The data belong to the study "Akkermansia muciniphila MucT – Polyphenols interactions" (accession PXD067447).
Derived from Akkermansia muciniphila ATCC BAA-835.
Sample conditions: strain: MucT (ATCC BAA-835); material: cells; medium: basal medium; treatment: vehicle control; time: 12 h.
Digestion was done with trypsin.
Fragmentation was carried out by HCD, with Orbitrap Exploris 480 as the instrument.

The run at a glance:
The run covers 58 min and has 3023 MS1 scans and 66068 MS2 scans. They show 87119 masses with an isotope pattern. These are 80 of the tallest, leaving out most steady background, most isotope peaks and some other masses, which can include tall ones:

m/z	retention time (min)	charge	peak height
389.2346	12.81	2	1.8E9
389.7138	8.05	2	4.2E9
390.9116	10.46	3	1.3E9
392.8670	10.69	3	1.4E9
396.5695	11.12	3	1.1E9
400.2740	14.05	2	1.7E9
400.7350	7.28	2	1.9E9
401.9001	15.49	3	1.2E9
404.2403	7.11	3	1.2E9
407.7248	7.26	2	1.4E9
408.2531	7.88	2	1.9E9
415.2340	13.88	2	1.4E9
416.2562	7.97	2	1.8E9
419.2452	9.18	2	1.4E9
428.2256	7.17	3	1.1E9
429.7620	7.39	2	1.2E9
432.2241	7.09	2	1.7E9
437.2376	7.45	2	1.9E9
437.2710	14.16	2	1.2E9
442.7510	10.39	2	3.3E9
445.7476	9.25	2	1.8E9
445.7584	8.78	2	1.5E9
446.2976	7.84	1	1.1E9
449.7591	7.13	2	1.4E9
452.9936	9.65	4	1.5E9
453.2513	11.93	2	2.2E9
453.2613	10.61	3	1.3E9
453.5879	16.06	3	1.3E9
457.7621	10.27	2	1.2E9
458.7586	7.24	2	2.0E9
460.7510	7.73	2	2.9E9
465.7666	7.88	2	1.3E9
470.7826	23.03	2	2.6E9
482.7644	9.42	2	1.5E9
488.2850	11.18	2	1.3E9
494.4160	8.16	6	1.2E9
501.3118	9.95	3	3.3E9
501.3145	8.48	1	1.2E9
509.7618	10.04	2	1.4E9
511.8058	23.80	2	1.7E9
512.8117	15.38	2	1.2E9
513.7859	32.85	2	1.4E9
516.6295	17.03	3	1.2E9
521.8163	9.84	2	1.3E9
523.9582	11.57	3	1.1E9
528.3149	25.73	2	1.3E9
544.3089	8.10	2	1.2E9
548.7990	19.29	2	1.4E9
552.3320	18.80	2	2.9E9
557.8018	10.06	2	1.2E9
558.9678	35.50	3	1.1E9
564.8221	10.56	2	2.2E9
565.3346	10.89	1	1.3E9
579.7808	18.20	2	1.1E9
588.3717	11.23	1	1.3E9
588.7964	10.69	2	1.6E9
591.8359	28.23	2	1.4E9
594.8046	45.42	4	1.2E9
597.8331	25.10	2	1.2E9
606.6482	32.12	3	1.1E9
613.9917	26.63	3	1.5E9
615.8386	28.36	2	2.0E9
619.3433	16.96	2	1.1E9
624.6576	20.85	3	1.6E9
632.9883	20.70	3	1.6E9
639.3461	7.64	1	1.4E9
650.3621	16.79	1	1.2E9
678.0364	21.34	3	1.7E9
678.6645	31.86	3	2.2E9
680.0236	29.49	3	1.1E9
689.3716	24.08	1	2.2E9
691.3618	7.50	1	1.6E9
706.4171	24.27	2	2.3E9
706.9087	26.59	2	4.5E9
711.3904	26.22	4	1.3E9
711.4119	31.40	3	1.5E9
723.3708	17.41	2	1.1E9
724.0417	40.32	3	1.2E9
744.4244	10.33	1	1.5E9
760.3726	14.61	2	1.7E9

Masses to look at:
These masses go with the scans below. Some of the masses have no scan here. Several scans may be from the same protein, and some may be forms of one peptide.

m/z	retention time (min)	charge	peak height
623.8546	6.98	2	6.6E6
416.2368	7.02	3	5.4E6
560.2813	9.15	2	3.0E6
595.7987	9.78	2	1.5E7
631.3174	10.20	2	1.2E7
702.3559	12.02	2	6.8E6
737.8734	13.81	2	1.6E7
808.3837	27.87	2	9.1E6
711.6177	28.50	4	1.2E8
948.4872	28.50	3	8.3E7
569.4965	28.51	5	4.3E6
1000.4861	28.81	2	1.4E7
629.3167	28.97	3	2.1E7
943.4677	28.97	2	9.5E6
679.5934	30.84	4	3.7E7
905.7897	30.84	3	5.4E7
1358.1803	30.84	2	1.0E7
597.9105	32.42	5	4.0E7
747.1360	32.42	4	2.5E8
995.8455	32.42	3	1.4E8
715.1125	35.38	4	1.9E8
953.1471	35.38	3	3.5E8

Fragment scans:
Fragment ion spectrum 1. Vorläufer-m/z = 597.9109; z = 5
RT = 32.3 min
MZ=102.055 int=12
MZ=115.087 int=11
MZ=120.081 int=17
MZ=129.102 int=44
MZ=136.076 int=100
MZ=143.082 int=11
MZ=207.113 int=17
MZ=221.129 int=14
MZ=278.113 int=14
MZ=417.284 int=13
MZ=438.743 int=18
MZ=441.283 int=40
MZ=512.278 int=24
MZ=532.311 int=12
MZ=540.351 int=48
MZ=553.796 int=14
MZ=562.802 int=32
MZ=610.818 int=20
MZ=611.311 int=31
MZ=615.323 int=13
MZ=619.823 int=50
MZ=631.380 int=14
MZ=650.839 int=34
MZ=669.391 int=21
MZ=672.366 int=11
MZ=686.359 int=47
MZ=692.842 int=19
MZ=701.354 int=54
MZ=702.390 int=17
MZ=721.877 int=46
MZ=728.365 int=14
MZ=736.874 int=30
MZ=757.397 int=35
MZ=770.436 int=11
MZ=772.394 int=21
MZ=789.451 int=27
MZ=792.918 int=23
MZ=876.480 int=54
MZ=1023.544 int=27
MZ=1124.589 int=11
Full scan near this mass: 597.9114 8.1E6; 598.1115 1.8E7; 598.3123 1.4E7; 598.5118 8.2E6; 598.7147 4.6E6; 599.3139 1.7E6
ID: KVAAAVETSDKEAAAAAYNTFSSAVDKAAK
Probability correct: 99%
Source protein: Small ribosomal subunit protein bS20 (rpsT, B2UM23)
Peak annotations: E immonium (102.055); int(AA-CO) (115.087); F immonium (120.081); y1-H2O (129.102); Y immonium (136.076); int(AA) (143.082); int(YN) (278.113); y4 (417.284); y9²⁺ (438.743); b5 (441.283); y10²⁺ (512.278); y5 (532.311); b6 (540.351); y11-H2O²⁺ (553.796); y11²⁺ (562.802); y12-H2O²⁺ (610.818); y12-NH3²⁺ (611.311); b12²⁺ (615.323); y12²⁺ (619.823); y6 (631.380); b13²⁺ (650.839); b7 (669.391); b14²⁺ (686.359); y13-NH3²⁺ (692.842); y13²⁺ (701.354); b15²⁺ (721.877); y14-NH3²⁺ (728.365); y14²⁺ (736.874); b16²⁺ (757.397); b8 (770.436); y15²⁺ (772.394); y8 (789.451); b17²⁺ (792.918); y9 (876.480); y10 (1023.544); y11 (1124.589)

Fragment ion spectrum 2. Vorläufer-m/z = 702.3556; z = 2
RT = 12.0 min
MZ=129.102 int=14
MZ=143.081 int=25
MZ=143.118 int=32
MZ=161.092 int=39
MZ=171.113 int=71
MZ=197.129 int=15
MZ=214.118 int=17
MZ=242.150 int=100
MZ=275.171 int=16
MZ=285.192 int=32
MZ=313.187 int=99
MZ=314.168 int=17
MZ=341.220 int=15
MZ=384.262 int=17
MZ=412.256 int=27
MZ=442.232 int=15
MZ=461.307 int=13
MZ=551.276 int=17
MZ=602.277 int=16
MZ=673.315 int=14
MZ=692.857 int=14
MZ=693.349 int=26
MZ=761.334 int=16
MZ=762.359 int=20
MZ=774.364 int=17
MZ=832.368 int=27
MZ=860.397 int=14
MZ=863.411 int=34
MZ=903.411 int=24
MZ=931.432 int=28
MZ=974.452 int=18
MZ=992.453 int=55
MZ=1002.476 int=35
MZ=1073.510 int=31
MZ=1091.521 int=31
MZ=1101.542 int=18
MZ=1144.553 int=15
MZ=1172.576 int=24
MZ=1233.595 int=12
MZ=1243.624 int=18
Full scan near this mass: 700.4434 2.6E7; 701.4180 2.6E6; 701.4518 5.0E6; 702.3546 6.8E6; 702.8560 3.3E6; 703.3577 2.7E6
ID: VAAAVETSDKEAAAA
Probability correct: 99%
Source protein: Small ribosomal subunit protein bS20 (rpsT, B2UM23)
Peak annotations: y2-H2O (143.081); a2 (143.118); y2 (161.092); b2 (171.113); y3-H2O (214.118); b3 (242.150); a4 (285.192); b4 (313.187); a5 (384.262); b5 (412.256); b11²⁺ (551.276); prec-H2O²⁺ (693.349); y8 (762.359); y9 (863.411); y10 (992.453); y11-H2O (1073.510); y11 (1091.521); b11 (1101.542); y12-H2O (1144.553); b12 (1172.576); y13 (1233.595); b13 (1243.624)

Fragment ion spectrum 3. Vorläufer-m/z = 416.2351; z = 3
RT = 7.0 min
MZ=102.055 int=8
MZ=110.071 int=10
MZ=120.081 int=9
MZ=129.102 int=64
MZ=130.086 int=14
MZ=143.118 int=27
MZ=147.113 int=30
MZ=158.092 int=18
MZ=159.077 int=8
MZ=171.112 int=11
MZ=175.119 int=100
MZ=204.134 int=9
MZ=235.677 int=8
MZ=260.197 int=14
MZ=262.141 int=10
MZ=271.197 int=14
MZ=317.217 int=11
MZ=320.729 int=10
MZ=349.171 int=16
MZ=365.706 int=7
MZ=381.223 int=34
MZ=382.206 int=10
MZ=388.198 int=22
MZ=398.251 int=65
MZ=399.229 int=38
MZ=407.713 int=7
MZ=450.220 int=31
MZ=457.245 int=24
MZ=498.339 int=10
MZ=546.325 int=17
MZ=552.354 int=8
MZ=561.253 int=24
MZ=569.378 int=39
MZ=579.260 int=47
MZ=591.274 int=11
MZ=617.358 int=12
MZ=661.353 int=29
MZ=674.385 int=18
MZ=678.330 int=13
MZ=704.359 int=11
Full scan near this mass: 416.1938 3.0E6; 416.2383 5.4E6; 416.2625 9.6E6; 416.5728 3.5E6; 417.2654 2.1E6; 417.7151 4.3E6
ID: KKVAAAVETSDK
Probability correct: 90%
Source protein: Small ribosomal subunit protein bS20 (rpsT, B2UM23)
Peak annotations: E immonium (102.055); b2²⁺ (129.102); y1-NH3 (130.086); y1 (147.113); y2 (262.141); y3 (349.171); y4 (450.220); b5 (498.339); b6-NH3 (552.354); y5-H2O (561.253); b6 (569.378); y5 (579.260); y6 (678.330)

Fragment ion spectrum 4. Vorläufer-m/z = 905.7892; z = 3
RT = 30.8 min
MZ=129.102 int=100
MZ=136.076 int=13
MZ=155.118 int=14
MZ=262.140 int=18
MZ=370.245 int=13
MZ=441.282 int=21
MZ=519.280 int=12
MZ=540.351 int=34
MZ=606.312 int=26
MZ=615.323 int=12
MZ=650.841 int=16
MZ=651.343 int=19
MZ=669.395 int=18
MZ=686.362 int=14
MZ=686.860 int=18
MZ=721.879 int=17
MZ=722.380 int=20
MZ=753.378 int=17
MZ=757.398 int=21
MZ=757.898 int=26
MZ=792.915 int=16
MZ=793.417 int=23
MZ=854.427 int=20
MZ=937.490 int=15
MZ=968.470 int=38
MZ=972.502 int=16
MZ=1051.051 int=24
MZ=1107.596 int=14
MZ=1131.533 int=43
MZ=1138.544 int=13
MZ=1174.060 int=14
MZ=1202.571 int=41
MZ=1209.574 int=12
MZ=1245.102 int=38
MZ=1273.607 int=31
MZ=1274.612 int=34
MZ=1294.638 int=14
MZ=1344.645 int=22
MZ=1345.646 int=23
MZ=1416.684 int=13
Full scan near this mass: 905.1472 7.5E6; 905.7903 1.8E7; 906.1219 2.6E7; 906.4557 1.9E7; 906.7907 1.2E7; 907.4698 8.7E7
Against scan 1, this peptide measures about 270.17 Da lighter. Shared peaks include scan 1's b6, b7, b12²⁺, b13²⁺, b14²⁺, b15²⁺, b16²⁺ and b17²⁺. Moved by the same mass: scan 1's y5 to 262.140 (y2 here), y8 to 519.280 (y5 here), y9 to 606.312 (y6 here), y10 to 753.378 (y7 here), y11 to 854.427 (y8 here).
ID: KVAAAVETSDKEAAAAAYNTFSSAVDK
Probability correct: 99%
Source protein: Small ribosomal subunit protein bS20 (rpsT, B2UM23)
Peak annotations: y1-H2O (129.102); Y immonium (136.076); y2 (262.140); b4 (370.245); b5 (441.282); y5 (519.280); b6 (540.351); y6 (606.312); b12²⁺ (615.323); b13²⁺ (650.841); b13²⁺ isotope (651.343); b7 (669.395); b14²⁺ (686.362); b14²⁺ isotope (686.860); b15²⁺ (721.879); b15²⁺ isotope (722.380); y7 (753.378); b16²⁺ (757.398); b16²⁺ isotope (757.898); b17²⁺ (792.915); b17²⁺ isotope (793.417); y8 (854.427); y9 (968.470); b10 (972.502); y10 (1131.533); y11 (1202.571); y12 (1273.607); y12 isotope (1274.612); y13 (1344.645); y13 isotope (1345.646)

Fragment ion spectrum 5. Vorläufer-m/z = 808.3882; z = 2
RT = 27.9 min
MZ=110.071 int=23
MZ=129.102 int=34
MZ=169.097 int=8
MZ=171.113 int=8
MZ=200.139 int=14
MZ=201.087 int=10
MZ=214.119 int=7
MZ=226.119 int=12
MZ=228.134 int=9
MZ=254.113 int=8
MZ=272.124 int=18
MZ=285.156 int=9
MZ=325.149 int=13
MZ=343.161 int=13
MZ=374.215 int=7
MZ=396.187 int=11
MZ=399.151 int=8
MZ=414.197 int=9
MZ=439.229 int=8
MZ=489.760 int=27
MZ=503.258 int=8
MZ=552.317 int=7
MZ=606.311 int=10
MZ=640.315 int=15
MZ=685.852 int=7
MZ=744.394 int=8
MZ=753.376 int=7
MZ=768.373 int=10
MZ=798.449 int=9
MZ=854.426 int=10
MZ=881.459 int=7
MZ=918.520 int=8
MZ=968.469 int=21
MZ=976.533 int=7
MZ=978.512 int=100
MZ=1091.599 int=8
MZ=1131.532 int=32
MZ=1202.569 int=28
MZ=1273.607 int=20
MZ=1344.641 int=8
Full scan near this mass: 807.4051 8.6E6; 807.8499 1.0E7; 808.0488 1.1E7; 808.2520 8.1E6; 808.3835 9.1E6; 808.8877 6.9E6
Against scan 4, the neutral mass is about 1099.58 Da lighter. Shared peaks include scan 4's y6, y7, y8, y9, y10, y11, y12 and y13.
ID: EAAAAAYNTFSSAVDK
Probability correct: 99%
Source protein: Small ribosomal subunit protein bS20 (rpsT, B2UM23)
Peak annotations: y1-H2O (129.102); b2 (201.087); int(AAA) (214.119); b3-H2O (254.113); b3 (272.124); b4-H2O (325.149); b4 (343.161); b5-H2O (396.187); b5 (414.197); y6 (606.311); y7 (753.376); y8 (854.426); y9 (968.469); y10 (1131.532); y11 (1202.569); y12 (1273.607); y13 (1344.641)
Likely interfering peptide: LGGGPAVIHGTANHPNLVARLEIVADKNKIPLQHEAAGR, charge 5, m/z 807.65; its peaks: b2 (171.113); b3 (228.134); b4 (285.156); y4 (374.215); y5 (503.258); b7 (552.317); y6 (640.315); y7 (768.373); y8 (881.459); y9 (978.512); y10 (1091.599)

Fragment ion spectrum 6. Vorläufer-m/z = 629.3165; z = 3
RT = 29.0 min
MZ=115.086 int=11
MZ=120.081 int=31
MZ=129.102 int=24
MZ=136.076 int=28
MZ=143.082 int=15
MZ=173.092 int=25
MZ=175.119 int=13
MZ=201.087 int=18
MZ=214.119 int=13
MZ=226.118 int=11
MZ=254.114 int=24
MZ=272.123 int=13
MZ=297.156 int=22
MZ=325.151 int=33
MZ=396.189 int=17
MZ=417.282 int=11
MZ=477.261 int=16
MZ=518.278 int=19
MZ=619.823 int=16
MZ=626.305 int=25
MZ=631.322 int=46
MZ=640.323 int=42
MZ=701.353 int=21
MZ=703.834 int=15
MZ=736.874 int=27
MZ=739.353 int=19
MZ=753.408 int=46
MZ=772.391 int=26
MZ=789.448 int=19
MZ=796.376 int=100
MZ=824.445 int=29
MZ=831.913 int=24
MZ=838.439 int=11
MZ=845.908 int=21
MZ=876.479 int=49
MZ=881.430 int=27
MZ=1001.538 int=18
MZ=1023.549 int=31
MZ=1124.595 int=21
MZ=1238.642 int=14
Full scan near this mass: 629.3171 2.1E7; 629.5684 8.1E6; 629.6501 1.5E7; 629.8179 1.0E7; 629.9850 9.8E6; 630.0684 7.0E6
Relative to scan 5, the neutral mass is about 270.17 Da heavier. The peaks in common include scan 5's b2 and b3. Shifted by that mass: scan 5's y6 to 876.479 (y9 here), y7 to 1023.549 (y10 here), y8 to 1124.595 (y11 here), y9 to 1238.642 (y12 here).
ID: EAAAAAYNTFSSAVDKAAK
Probability correct: 99%
Source protein: Small ribosomal subunit protein bS20 (rpsT, B2UM23)
Peak annotations: int(AA-CO) (115.086); F immonium (120.081); y1-H2O (129.102); Y immonium (136.076); int(AA) (143.082); a2 (173.092); b2 (201.087); int(AAA) (214.119); b3-H2O (254.114); b3 (272.123); b4-H2O (325.151); b5-H2O (396.189); y4 (417.282); y12²⁺ (619.823); y13²⁺ (701.353); y14²⁺ (736.874); y15²⁺ (772.391); y8 (789.448); y9 (876.479); y10 (1023.549); y11 (1124.595); y12 (1238.642)

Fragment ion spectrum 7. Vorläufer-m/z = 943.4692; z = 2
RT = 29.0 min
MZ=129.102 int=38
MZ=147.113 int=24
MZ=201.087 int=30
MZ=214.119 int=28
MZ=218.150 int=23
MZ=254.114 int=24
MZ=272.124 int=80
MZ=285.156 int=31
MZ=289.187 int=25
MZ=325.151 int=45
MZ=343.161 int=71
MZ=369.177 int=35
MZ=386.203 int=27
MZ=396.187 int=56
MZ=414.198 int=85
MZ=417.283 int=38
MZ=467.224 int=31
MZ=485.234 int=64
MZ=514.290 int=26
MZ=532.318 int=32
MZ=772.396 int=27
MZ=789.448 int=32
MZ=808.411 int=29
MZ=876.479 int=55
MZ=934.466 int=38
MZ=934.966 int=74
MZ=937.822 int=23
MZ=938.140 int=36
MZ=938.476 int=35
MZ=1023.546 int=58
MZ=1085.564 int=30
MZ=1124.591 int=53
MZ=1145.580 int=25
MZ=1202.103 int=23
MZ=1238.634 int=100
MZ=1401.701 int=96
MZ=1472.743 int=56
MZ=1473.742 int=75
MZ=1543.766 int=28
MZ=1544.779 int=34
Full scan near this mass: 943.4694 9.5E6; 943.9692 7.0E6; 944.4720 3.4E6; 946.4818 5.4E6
Same neutral mass as scan 6, at another charge and at about the same time. The peaks in common include that scan's b3, y4, y8, y9, y10, y11, y12 and y15²⁺.
ID: EAAAAAYNTFSSAVDKAAK
Probability correct: 99%
Source protein: Small ribosomal subunit protein bS20 (rpsT, B2UM23)
Peak annotations: y1-H2O (129.102); y1 (147.113); b2 (201.087); int(AAA) (214.119); y2 (218.150); b3-H2O (254.114); b3 (272.124); int(AAAA) (285.156); y3 (289.187); b4-H2O (325.151); b4 (343.161); a5 (386.203); b5-H2O (396.187); b5 (414.198); y4 (417.283); b6-H2O (467.224); b6 (485.234); y15²⁺ (772.396); y8 (789.448); y9 (876.479); prec-H2O²⁺ (934.466); prec-NH3²⁺ (934.966); y10 (1023.546); y11 (1124.591); y12 (1238.634); y13 (1401.701); y14 (1472.743); y14 isotope (1473.742); y15 (1543.766); y15 isotope (1544.779)

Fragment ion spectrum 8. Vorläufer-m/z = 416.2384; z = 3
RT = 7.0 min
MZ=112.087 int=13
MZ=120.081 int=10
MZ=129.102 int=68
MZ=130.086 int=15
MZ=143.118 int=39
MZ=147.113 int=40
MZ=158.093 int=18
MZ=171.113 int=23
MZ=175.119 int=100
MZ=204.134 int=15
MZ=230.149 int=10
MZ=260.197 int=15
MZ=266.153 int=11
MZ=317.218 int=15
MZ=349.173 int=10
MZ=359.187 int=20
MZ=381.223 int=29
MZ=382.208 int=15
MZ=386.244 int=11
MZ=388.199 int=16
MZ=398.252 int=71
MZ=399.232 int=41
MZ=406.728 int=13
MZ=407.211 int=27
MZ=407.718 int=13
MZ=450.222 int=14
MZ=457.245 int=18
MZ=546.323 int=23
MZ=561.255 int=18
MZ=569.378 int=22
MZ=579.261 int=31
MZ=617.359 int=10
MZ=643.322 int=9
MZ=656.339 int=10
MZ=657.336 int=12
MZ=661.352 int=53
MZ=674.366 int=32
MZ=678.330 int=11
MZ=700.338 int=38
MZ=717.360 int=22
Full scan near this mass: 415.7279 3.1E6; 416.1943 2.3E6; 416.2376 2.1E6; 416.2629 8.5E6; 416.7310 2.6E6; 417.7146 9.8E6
Same precursor as scan 3 and at about the same time. The peaks in common include that scan's b2²⁺, b6, y1, y3, y4, y5 and y6.
ID: KKVAAAVETSDK
Probability correct: 99%
Source protein: Small ribosomal subunit protein bS20 (rpsT, B2UM23)
Peak annotations: b2²⁺ (129.102); y1-NH3 (130.086); y1 (147.113); y3 (349.173); y4 (450.222); y5-H2O (561.255); b6 (569.378); y5 (579.261); y6 (678.330)

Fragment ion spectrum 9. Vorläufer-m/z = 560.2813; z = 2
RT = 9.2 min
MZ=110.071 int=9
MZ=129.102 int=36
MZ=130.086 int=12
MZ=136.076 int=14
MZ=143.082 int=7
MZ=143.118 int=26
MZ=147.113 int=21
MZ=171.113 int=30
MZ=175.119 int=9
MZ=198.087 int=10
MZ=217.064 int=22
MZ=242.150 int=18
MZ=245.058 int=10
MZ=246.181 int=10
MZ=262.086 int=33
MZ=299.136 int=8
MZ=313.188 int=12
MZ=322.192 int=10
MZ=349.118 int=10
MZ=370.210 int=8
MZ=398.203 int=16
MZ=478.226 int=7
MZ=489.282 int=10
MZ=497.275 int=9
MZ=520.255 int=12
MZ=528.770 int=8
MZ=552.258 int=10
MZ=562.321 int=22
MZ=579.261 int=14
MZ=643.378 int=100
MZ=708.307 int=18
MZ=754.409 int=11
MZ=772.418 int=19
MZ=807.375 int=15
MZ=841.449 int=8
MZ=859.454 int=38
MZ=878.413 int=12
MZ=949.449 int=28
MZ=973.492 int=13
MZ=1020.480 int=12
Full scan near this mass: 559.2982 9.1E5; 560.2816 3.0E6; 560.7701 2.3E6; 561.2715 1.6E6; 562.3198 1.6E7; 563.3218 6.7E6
Against scan 2, this peptide measures about 284.15 Da lighter. Shared peaks include scan 2's b2, b3 and b4. Shifted by that mass: scan 2's y9 to 579.261 (y5 here), y10 to 708.307 (y6 here), y11 to 807.375 (y7 here), y13 to 949.449 (y9 here).
ID: VAAAVETSDKE
Probability correct: 99%
Source protein: Small ribosomal subunit protein bS20 (rpsT, B2UM23)
Peak annotations: a2 (143.118); b2 (171.113); b3 (242.150); b4 (313.188); y5 (579.261); y6 (708.307); y7 (807.375); y8 (878.413); y9 (949.449); y10 (1020.480)

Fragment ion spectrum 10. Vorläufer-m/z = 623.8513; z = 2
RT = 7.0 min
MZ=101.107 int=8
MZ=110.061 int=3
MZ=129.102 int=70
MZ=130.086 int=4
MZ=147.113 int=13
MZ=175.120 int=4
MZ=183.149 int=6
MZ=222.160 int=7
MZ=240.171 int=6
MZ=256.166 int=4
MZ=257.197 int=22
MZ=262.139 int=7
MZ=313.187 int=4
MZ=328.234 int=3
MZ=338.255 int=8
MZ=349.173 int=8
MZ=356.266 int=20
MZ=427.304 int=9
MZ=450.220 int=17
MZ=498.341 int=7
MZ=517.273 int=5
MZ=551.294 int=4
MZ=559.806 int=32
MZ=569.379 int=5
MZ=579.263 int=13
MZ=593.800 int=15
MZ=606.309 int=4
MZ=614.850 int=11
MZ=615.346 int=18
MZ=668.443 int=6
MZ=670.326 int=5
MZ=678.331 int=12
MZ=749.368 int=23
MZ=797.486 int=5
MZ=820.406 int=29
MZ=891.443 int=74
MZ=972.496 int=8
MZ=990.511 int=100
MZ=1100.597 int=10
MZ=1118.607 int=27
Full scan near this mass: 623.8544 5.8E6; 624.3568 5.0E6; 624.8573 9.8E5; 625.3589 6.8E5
The same neutral mass as scan 3, in a different charge state and at about the same time. Shared peaks include that scan's b5, b6, y1, y2, y3, y4, y5 and y6.
ID: KKVAAAVETSDK
Probability correct: 90%
Source protein: Small ribosomal subunit protein bS20 (rpsT, B2UM23)
Peak annotations: a1 (101.107); y1-H2O (129.102); y1-NH3 (130.086); y1 (147.113); b2-NH3 (240.171); b2 (257.197); y2 (262.139); int(VAAA) (313.187); b3-H2O (338.255); y3 (349.173); b3 (356.266); b4 (427.304); y4 (450.220); b5 (498.341); y11-NH3²⁺ (551.294); y11²⁺ (559.806); b6 (569.379); y5 (579.263); prec-H2O²⁺ (614.850); prec-NH3²⁺ (615.346); b7 (668.443); y6 (678.331); y7 (749.368); b8 (797.486); y8 (820.406); y9 (891.443); y10-H2O (972.496); y10 (990.511); b11 (1100.597); y11 (1118.607)

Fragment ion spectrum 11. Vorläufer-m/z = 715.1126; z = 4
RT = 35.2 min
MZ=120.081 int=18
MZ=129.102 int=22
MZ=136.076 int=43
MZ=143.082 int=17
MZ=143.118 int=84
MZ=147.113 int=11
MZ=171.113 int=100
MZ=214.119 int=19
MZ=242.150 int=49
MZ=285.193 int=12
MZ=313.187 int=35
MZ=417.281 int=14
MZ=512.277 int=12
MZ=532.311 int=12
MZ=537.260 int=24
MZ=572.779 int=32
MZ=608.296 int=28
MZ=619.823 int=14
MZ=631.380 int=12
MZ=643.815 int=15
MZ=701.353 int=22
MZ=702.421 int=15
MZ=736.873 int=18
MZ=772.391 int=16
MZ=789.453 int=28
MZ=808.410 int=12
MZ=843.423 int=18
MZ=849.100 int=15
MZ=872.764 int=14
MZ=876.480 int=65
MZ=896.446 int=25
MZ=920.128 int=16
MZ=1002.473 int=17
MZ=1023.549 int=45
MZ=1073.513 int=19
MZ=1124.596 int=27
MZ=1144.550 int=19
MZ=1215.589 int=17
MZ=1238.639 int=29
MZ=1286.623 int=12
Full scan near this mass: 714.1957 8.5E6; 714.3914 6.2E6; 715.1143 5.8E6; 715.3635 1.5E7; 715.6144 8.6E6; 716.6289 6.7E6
Relative to scan 1, the neutral mass is about 128.10 Da lighter. Shared peaks include scan 1's y9, y10, y10²⁺, y11, y12²⁺, y13²⁺, y14²⁺ and y15²⁺. Moved by the same mass: that scan's b5 to 313.187 (b4 here).
ID: VAAAVETSDKEAAAAAYNTFSSAVDKAAK
Probability correct: 99%
Source protein: Small ribosomal subunit protein bS20 (rpsT, B2UM23)
Peak annotations: F immonium (120.081); y1-H2O (129.102); Y immonium (136.076); int(AA) (143.082); a2 (143.118); y1 (147.113); b2 (171.113); int(AAA) (214.119); b3 (242.150); a4 (285.193); b4 (313.187); y4 (417.281); y10²⁺ (512.277); y5 (532.311); y12²⁺ (619.823); y6 (631.380); y13²⁺ (701.353); y7 (702.421); y14²⁺ (736.873); y15²⁺ (772.391); y8 (789.453); y17²⁺ (843.423); y26³⁺ (872.764); y9 (876.480); y27³⁺ (896.446); y28³⁺ (920.128); y10 (1023.549); y11 (1124.596); y12 (1238.639)

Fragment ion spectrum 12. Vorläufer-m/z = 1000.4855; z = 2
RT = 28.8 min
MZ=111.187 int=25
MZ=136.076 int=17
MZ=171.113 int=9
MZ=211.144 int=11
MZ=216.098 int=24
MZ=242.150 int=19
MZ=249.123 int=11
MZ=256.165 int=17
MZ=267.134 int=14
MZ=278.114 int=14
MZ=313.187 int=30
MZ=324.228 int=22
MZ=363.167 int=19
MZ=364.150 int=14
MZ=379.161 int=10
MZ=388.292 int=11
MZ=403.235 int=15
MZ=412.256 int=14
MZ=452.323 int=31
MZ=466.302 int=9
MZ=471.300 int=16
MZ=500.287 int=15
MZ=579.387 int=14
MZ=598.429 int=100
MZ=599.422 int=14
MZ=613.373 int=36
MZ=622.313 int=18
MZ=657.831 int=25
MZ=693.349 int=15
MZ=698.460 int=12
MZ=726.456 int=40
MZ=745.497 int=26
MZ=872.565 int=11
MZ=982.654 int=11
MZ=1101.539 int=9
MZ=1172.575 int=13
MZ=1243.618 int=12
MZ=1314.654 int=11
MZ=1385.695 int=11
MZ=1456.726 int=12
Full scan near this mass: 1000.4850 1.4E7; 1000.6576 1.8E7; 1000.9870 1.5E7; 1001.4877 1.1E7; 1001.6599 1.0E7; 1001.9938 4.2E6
Against scan 2, this peptide measures about 596.26 Da heavier. Recurring here: scan 2's b2, b3, b4, b5, b11, b12 and b13.
ID: VAAAVETSDKEAAAAAYNTF
Probability correct: 99%
Source protein: Small ribosomal subunit protein bS20 (rpsT, B2UM23)
Peak annotations: Y immonium (136.076); b2 (171.113); b3 (242.150); y2-H2O (249.123); y2 (267.134); b4 (313.187); y3-H2O (363.167); y3-NH3 (364.150); int(YNT) (379.161); b5 (412.256); b13²⁺ (622.313); b14²⁺ (657.831); b15²⁺ (693.349); b11 (1101.539); b12 (1172.575); b13 (1243.618); b14 (1314.654); b15 (1385.695); b16 (1456.726)

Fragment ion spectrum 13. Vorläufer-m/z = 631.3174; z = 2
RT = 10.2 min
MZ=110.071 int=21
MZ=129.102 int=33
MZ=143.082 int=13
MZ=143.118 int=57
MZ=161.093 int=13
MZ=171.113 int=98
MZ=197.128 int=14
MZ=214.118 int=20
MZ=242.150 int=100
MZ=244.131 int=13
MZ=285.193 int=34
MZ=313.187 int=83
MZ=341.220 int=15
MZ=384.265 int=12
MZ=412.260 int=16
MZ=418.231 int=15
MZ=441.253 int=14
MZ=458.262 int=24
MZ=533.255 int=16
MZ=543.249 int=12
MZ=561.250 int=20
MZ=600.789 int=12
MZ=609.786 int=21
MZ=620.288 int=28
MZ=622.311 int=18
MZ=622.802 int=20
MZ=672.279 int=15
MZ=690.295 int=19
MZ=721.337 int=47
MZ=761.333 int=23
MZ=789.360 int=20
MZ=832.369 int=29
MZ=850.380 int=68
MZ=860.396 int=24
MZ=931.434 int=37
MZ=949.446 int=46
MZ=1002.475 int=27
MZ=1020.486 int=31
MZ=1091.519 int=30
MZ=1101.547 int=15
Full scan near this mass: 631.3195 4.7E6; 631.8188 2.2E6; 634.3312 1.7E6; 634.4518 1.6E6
Compared with scan 9, the neutral mass is about 142.07 Da heavier. Shared peaks include scan 9's b2, b3 and b4. Shifted by that mass: scan 9's y5 to 721.337 (y7 here), y6 to 850.380 (y8 here), y7 to 949.446 (y9 here), y8 to 1020.486 (y10 here), y9 to 1091.519 (y11 here).
ID: VAAAVETSDKEAA
Probability correct: 99%
Source protein: Small ribosomal subunit protein bS20 (rpsT, B2UM23)
Peak annotations: y2-H2O (143.082); a2 (143.118); y2 (161.093); b2 (171.113); int(AAA) (214.118); b3 (242.150); int(DK) (244.131); a4 (285.193); b4 (313.187); b5 (412.260); y4 (418.231); y5 (533.255); y6 (620.288); prec-H2O²⁺ (622.311); prec-NH3²⁺ (622.802); y7 (721.337); y8-H2O (832.369); y8 (850.380); y9-H2O (931.434); y9 (949.446); y10-H2O (1002.475); y10 (1020.486); y11 (1091.519); b11 (1101.547)

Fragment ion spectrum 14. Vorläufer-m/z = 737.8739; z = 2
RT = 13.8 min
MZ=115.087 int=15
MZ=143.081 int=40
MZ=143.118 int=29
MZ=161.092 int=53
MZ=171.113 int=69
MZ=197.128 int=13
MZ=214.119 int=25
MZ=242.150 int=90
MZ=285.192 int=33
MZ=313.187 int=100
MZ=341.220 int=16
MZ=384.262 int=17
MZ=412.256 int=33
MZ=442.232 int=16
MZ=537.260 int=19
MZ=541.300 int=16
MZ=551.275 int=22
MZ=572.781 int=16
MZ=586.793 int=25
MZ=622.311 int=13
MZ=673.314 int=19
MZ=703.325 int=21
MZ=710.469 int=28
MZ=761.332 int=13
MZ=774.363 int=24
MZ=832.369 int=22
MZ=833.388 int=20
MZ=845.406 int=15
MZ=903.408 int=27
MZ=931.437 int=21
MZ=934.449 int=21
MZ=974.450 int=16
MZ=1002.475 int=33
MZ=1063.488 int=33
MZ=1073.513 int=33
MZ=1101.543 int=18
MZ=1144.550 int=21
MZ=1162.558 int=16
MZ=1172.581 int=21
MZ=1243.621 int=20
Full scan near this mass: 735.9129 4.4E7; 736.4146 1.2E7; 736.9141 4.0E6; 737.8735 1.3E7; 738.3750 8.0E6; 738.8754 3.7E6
Compared with scan 2, this peptide measures about 71.04 Da heavier. Shared peaks include scan 2's b3, b4, b5, b11, b11²⁺, b12, b13 and y2. Shifted by that mass: scan 2's y9 to 934.449 (y10 here), y10 to 1063.488 (y11 here), y11 to 1162.558 (y12 here).
ID: VAAAVETSDKEAAAAA
Probability correct: 99%
Source protein: Small ribosomal subunit protein bS20 (rpsT, B2UM23)
Peak annotations: y2-H2O (143.081); a2 (143.118); y2 (161.092); b2 (171.113); y3-H2O (214.119); b3 (242.150); a4 (285.192); b4 (313.187); a5 (384.262); b5 (412.256); b6 (541.300); b11²⁺ (551.275); y12-H2O²⁺ (572.781); b12²⁺ (586.793); b13²⁺ (622.311); y10 (934.449); y11 (1063.488); b11 (1101.543); y12-H2O (1144.550); y12 (1162.558); b12 (1172.581); b13 (1243.621)

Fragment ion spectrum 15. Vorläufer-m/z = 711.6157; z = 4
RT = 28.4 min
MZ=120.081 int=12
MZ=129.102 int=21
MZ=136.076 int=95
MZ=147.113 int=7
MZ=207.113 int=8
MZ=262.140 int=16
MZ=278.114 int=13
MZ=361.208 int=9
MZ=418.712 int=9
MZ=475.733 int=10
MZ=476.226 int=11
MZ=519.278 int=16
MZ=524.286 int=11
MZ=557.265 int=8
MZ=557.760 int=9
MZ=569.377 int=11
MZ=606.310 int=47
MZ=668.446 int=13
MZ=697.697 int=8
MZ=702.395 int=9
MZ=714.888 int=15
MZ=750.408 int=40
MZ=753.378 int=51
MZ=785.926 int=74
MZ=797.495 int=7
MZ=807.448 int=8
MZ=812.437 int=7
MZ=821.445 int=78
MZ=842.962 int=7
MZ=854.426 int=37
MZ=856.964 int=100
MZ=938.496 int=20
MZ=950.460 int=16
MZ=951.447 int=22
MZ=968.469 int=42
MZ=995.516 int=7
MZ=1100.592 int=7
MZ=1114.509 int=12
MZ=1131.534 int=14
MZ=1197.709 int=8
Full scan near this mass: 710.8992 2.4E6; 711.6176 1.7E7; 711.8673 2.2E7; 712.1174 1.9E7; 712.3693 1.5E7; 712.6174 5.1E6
Relative to scan 4, the neutral mass is about 128.09 Da heavier. The peaks in common include scan 4's y2, y5, y6, y7, y8, y9 and y10. Moved by the same mass, divided by the ion's charge: scan 4's b5 to 569.377 (b6 here), b6 to 668.446 (b7 here), b7 to 797.495 (b8 here), b10 to 1100.592 (b11 here), b13²⁺ to 714.888 (b14²⁺ here).
ID: KKVAAAVETSDKEAAAAAYNTFSSAVDK
Probability correct: 99%
Source protein: Small ribosomal subunit protein bS20 (rpsT, B2UM23)
Peak annotations: F immonium (120.081); b2²⁺ (129.102); Y immonium (136.076); y1 (147.113); y2 (262.140); int(YN) (278.114); y3 (361.208); y8-H2O²⁺ (418.712); y9-H2O²⁺ (475.733); y9-NH3²⁺ (476.226); y5 (519.278); b16³⁺ (524.286); y10-H2O²⁺ (557.265); y10-NH3²⁺ (557.760); b6 (569.377); y6 (606.310); b7 (668.446); b21³⁺ (697.697); b14²⁺ (714.888); b15²⁺ (750.408); y7 (753.378); b16²⁺ (785.926); b8 (797.495); b17-H2O²⁺ (812.437); b17²⁺ (821.445); y8 (854.426); b18²⁺ (856.964); b19²⁺ (938.496); y9-H2O (950.460); y9-NH3 (951.447); y9 (968.469); b20²⁺ (995.516); b11 (1100.592); y10-NH3 (1114.509); y10 (1131.534)

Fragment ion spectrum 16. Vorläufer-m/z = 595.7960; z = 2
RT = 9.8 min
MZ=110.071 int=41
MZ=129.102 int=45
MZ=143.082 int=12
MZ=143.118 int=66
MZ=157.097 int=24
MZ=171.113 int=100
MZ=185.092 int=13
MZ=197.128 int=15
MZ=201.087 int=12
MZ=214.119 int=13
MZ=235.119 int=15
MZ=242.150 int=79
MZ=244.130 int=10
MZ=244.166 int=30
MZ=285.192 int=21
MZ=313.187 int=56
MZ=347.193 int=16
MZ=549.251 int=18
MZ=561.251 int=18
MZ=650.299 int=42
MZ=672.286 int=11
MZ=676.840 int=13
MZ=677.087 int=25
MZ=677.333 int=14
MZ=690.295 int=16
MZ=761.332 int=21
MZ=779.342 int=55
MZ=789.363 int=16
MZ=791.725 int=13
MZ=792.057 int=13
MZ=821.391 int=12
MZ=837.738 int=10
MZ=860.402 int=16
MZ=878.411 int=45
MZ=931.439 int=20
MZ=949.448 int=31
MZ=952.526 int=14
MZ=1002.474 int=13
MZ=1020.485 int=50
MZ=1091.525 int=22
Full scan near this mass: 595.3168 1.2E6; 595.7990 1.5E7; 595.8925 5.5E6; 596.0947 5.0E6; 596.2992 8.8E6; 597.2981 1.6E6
Compared with scan 9, the neutral mass is about 71.03 Da heavier. The peaks in common include scan 9's b2, b3 and b4. Shifted by that mass: that scan's y5 to 650.299 (y6 here), y6 to 779.342 (y7 here), y7 to 878.411 (y8 here), y8 to 949.448 (y9 here), y9 to 1020.485 (y10 here).
ID: VAAAVETSDKEA
Probability correct: 99%
Source protein: Small ribosomal subunit protein bS20 (rpsT, B2UM23)
Peak annotations: int(AA) (143.082); a2 (143.118); b2 (171.113); y2-H2O (201.087); int(AAA) (214.119); b3 (242.150); int(DK) (244.130); a4 (285.192); b4 (313.187); y3 (347.193); y5 (549.251); y6 (650.299); y7-H2O (761.332); y7 (779.342); y8-H2O (860.402); y8 (878.411); y9-H2O (931.439); y9 (949.448); y10-H2O (1002.474); y10 (1020.485); y11 (1091.525)

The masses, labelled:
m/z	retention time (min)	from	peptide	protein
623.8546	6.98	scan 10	KKVAAAVETSDK	rpsT
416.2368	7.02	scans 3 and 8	KKVAAAVETSDK	rpsT
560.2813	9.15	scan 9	VAAAVETSDKE	rpsT
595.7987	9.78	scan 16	VAAAVETSDKEA	rpsT
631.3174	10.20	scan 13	VAAAVETSDKEAA	rpsT
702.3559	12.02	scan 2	VAAAVETSDKEAAAA	rpsT
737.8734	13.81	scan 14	VAAAVETSDKEAAAAA	rpsT
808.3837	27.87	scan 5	EAAAAAYNTFSSAVDK	rpsT
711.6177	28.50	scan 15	KKVAAAVETSDKEAAAAAYNTFSSAVDK	rpsT
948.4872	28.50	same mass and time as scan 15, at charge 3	KKVAAAVETSDKEAAAAAYNTFSSAVDK	rpsT
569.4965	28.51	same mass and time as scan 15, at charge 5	KKVAAAVETSDKEAAAAAYNTFSSAVDK	rpsT
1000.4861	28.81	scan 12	VAAAVETSDKEAAAAAYNTF	rpsT
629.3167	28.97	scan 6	EAAAAAYNTFSSAVDKAAK	rpsT
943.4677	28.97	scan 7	EAAAAAYNTFSSAVDKAAK	rpsT
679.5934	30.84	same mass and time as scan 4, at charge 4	KVAAAVETSDKEAAAAAYNTFSSAVDK	rpsT
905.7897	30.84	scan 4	KVAAAVETSDKEAAAAAYNTFSSAVDK	rpsT
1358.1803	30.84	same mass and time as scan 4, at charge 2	KVAAAVETSDKEAAAAAYNTFSSAVDK	rpsT
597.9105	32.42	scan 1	KVAAAVETSDKEAAAAAYNTFSSAVDKAAK	rpsT
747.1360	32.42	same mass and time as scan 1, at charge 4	KVAAAVETSDKEAAAAAYNTFSSAVDKAAK	rpsT
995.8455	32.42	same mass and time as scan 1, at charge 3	KVAAAVETSDKEAAAAAYNTFSSAVDKAAK	rpsT
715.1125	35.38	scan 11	VAAAVETSDKEAAAAAYNTFSSAVDKAAK	rpsT
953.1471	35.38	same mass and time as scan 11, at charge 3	VAAAVETSDKEAAAAAYNTFSSAVDKAAK	rpsT

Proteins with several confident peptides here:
- Scans 1, 2, 3, 4, 5, 6, 7, 8, 9, 10, 11, 12, 13, 14, 15 and 16: 13 peptides of Small ribosomal subunit protein bS20 (rpsT, B2UM23). These scans cover residues 33-63 of its 87 residues.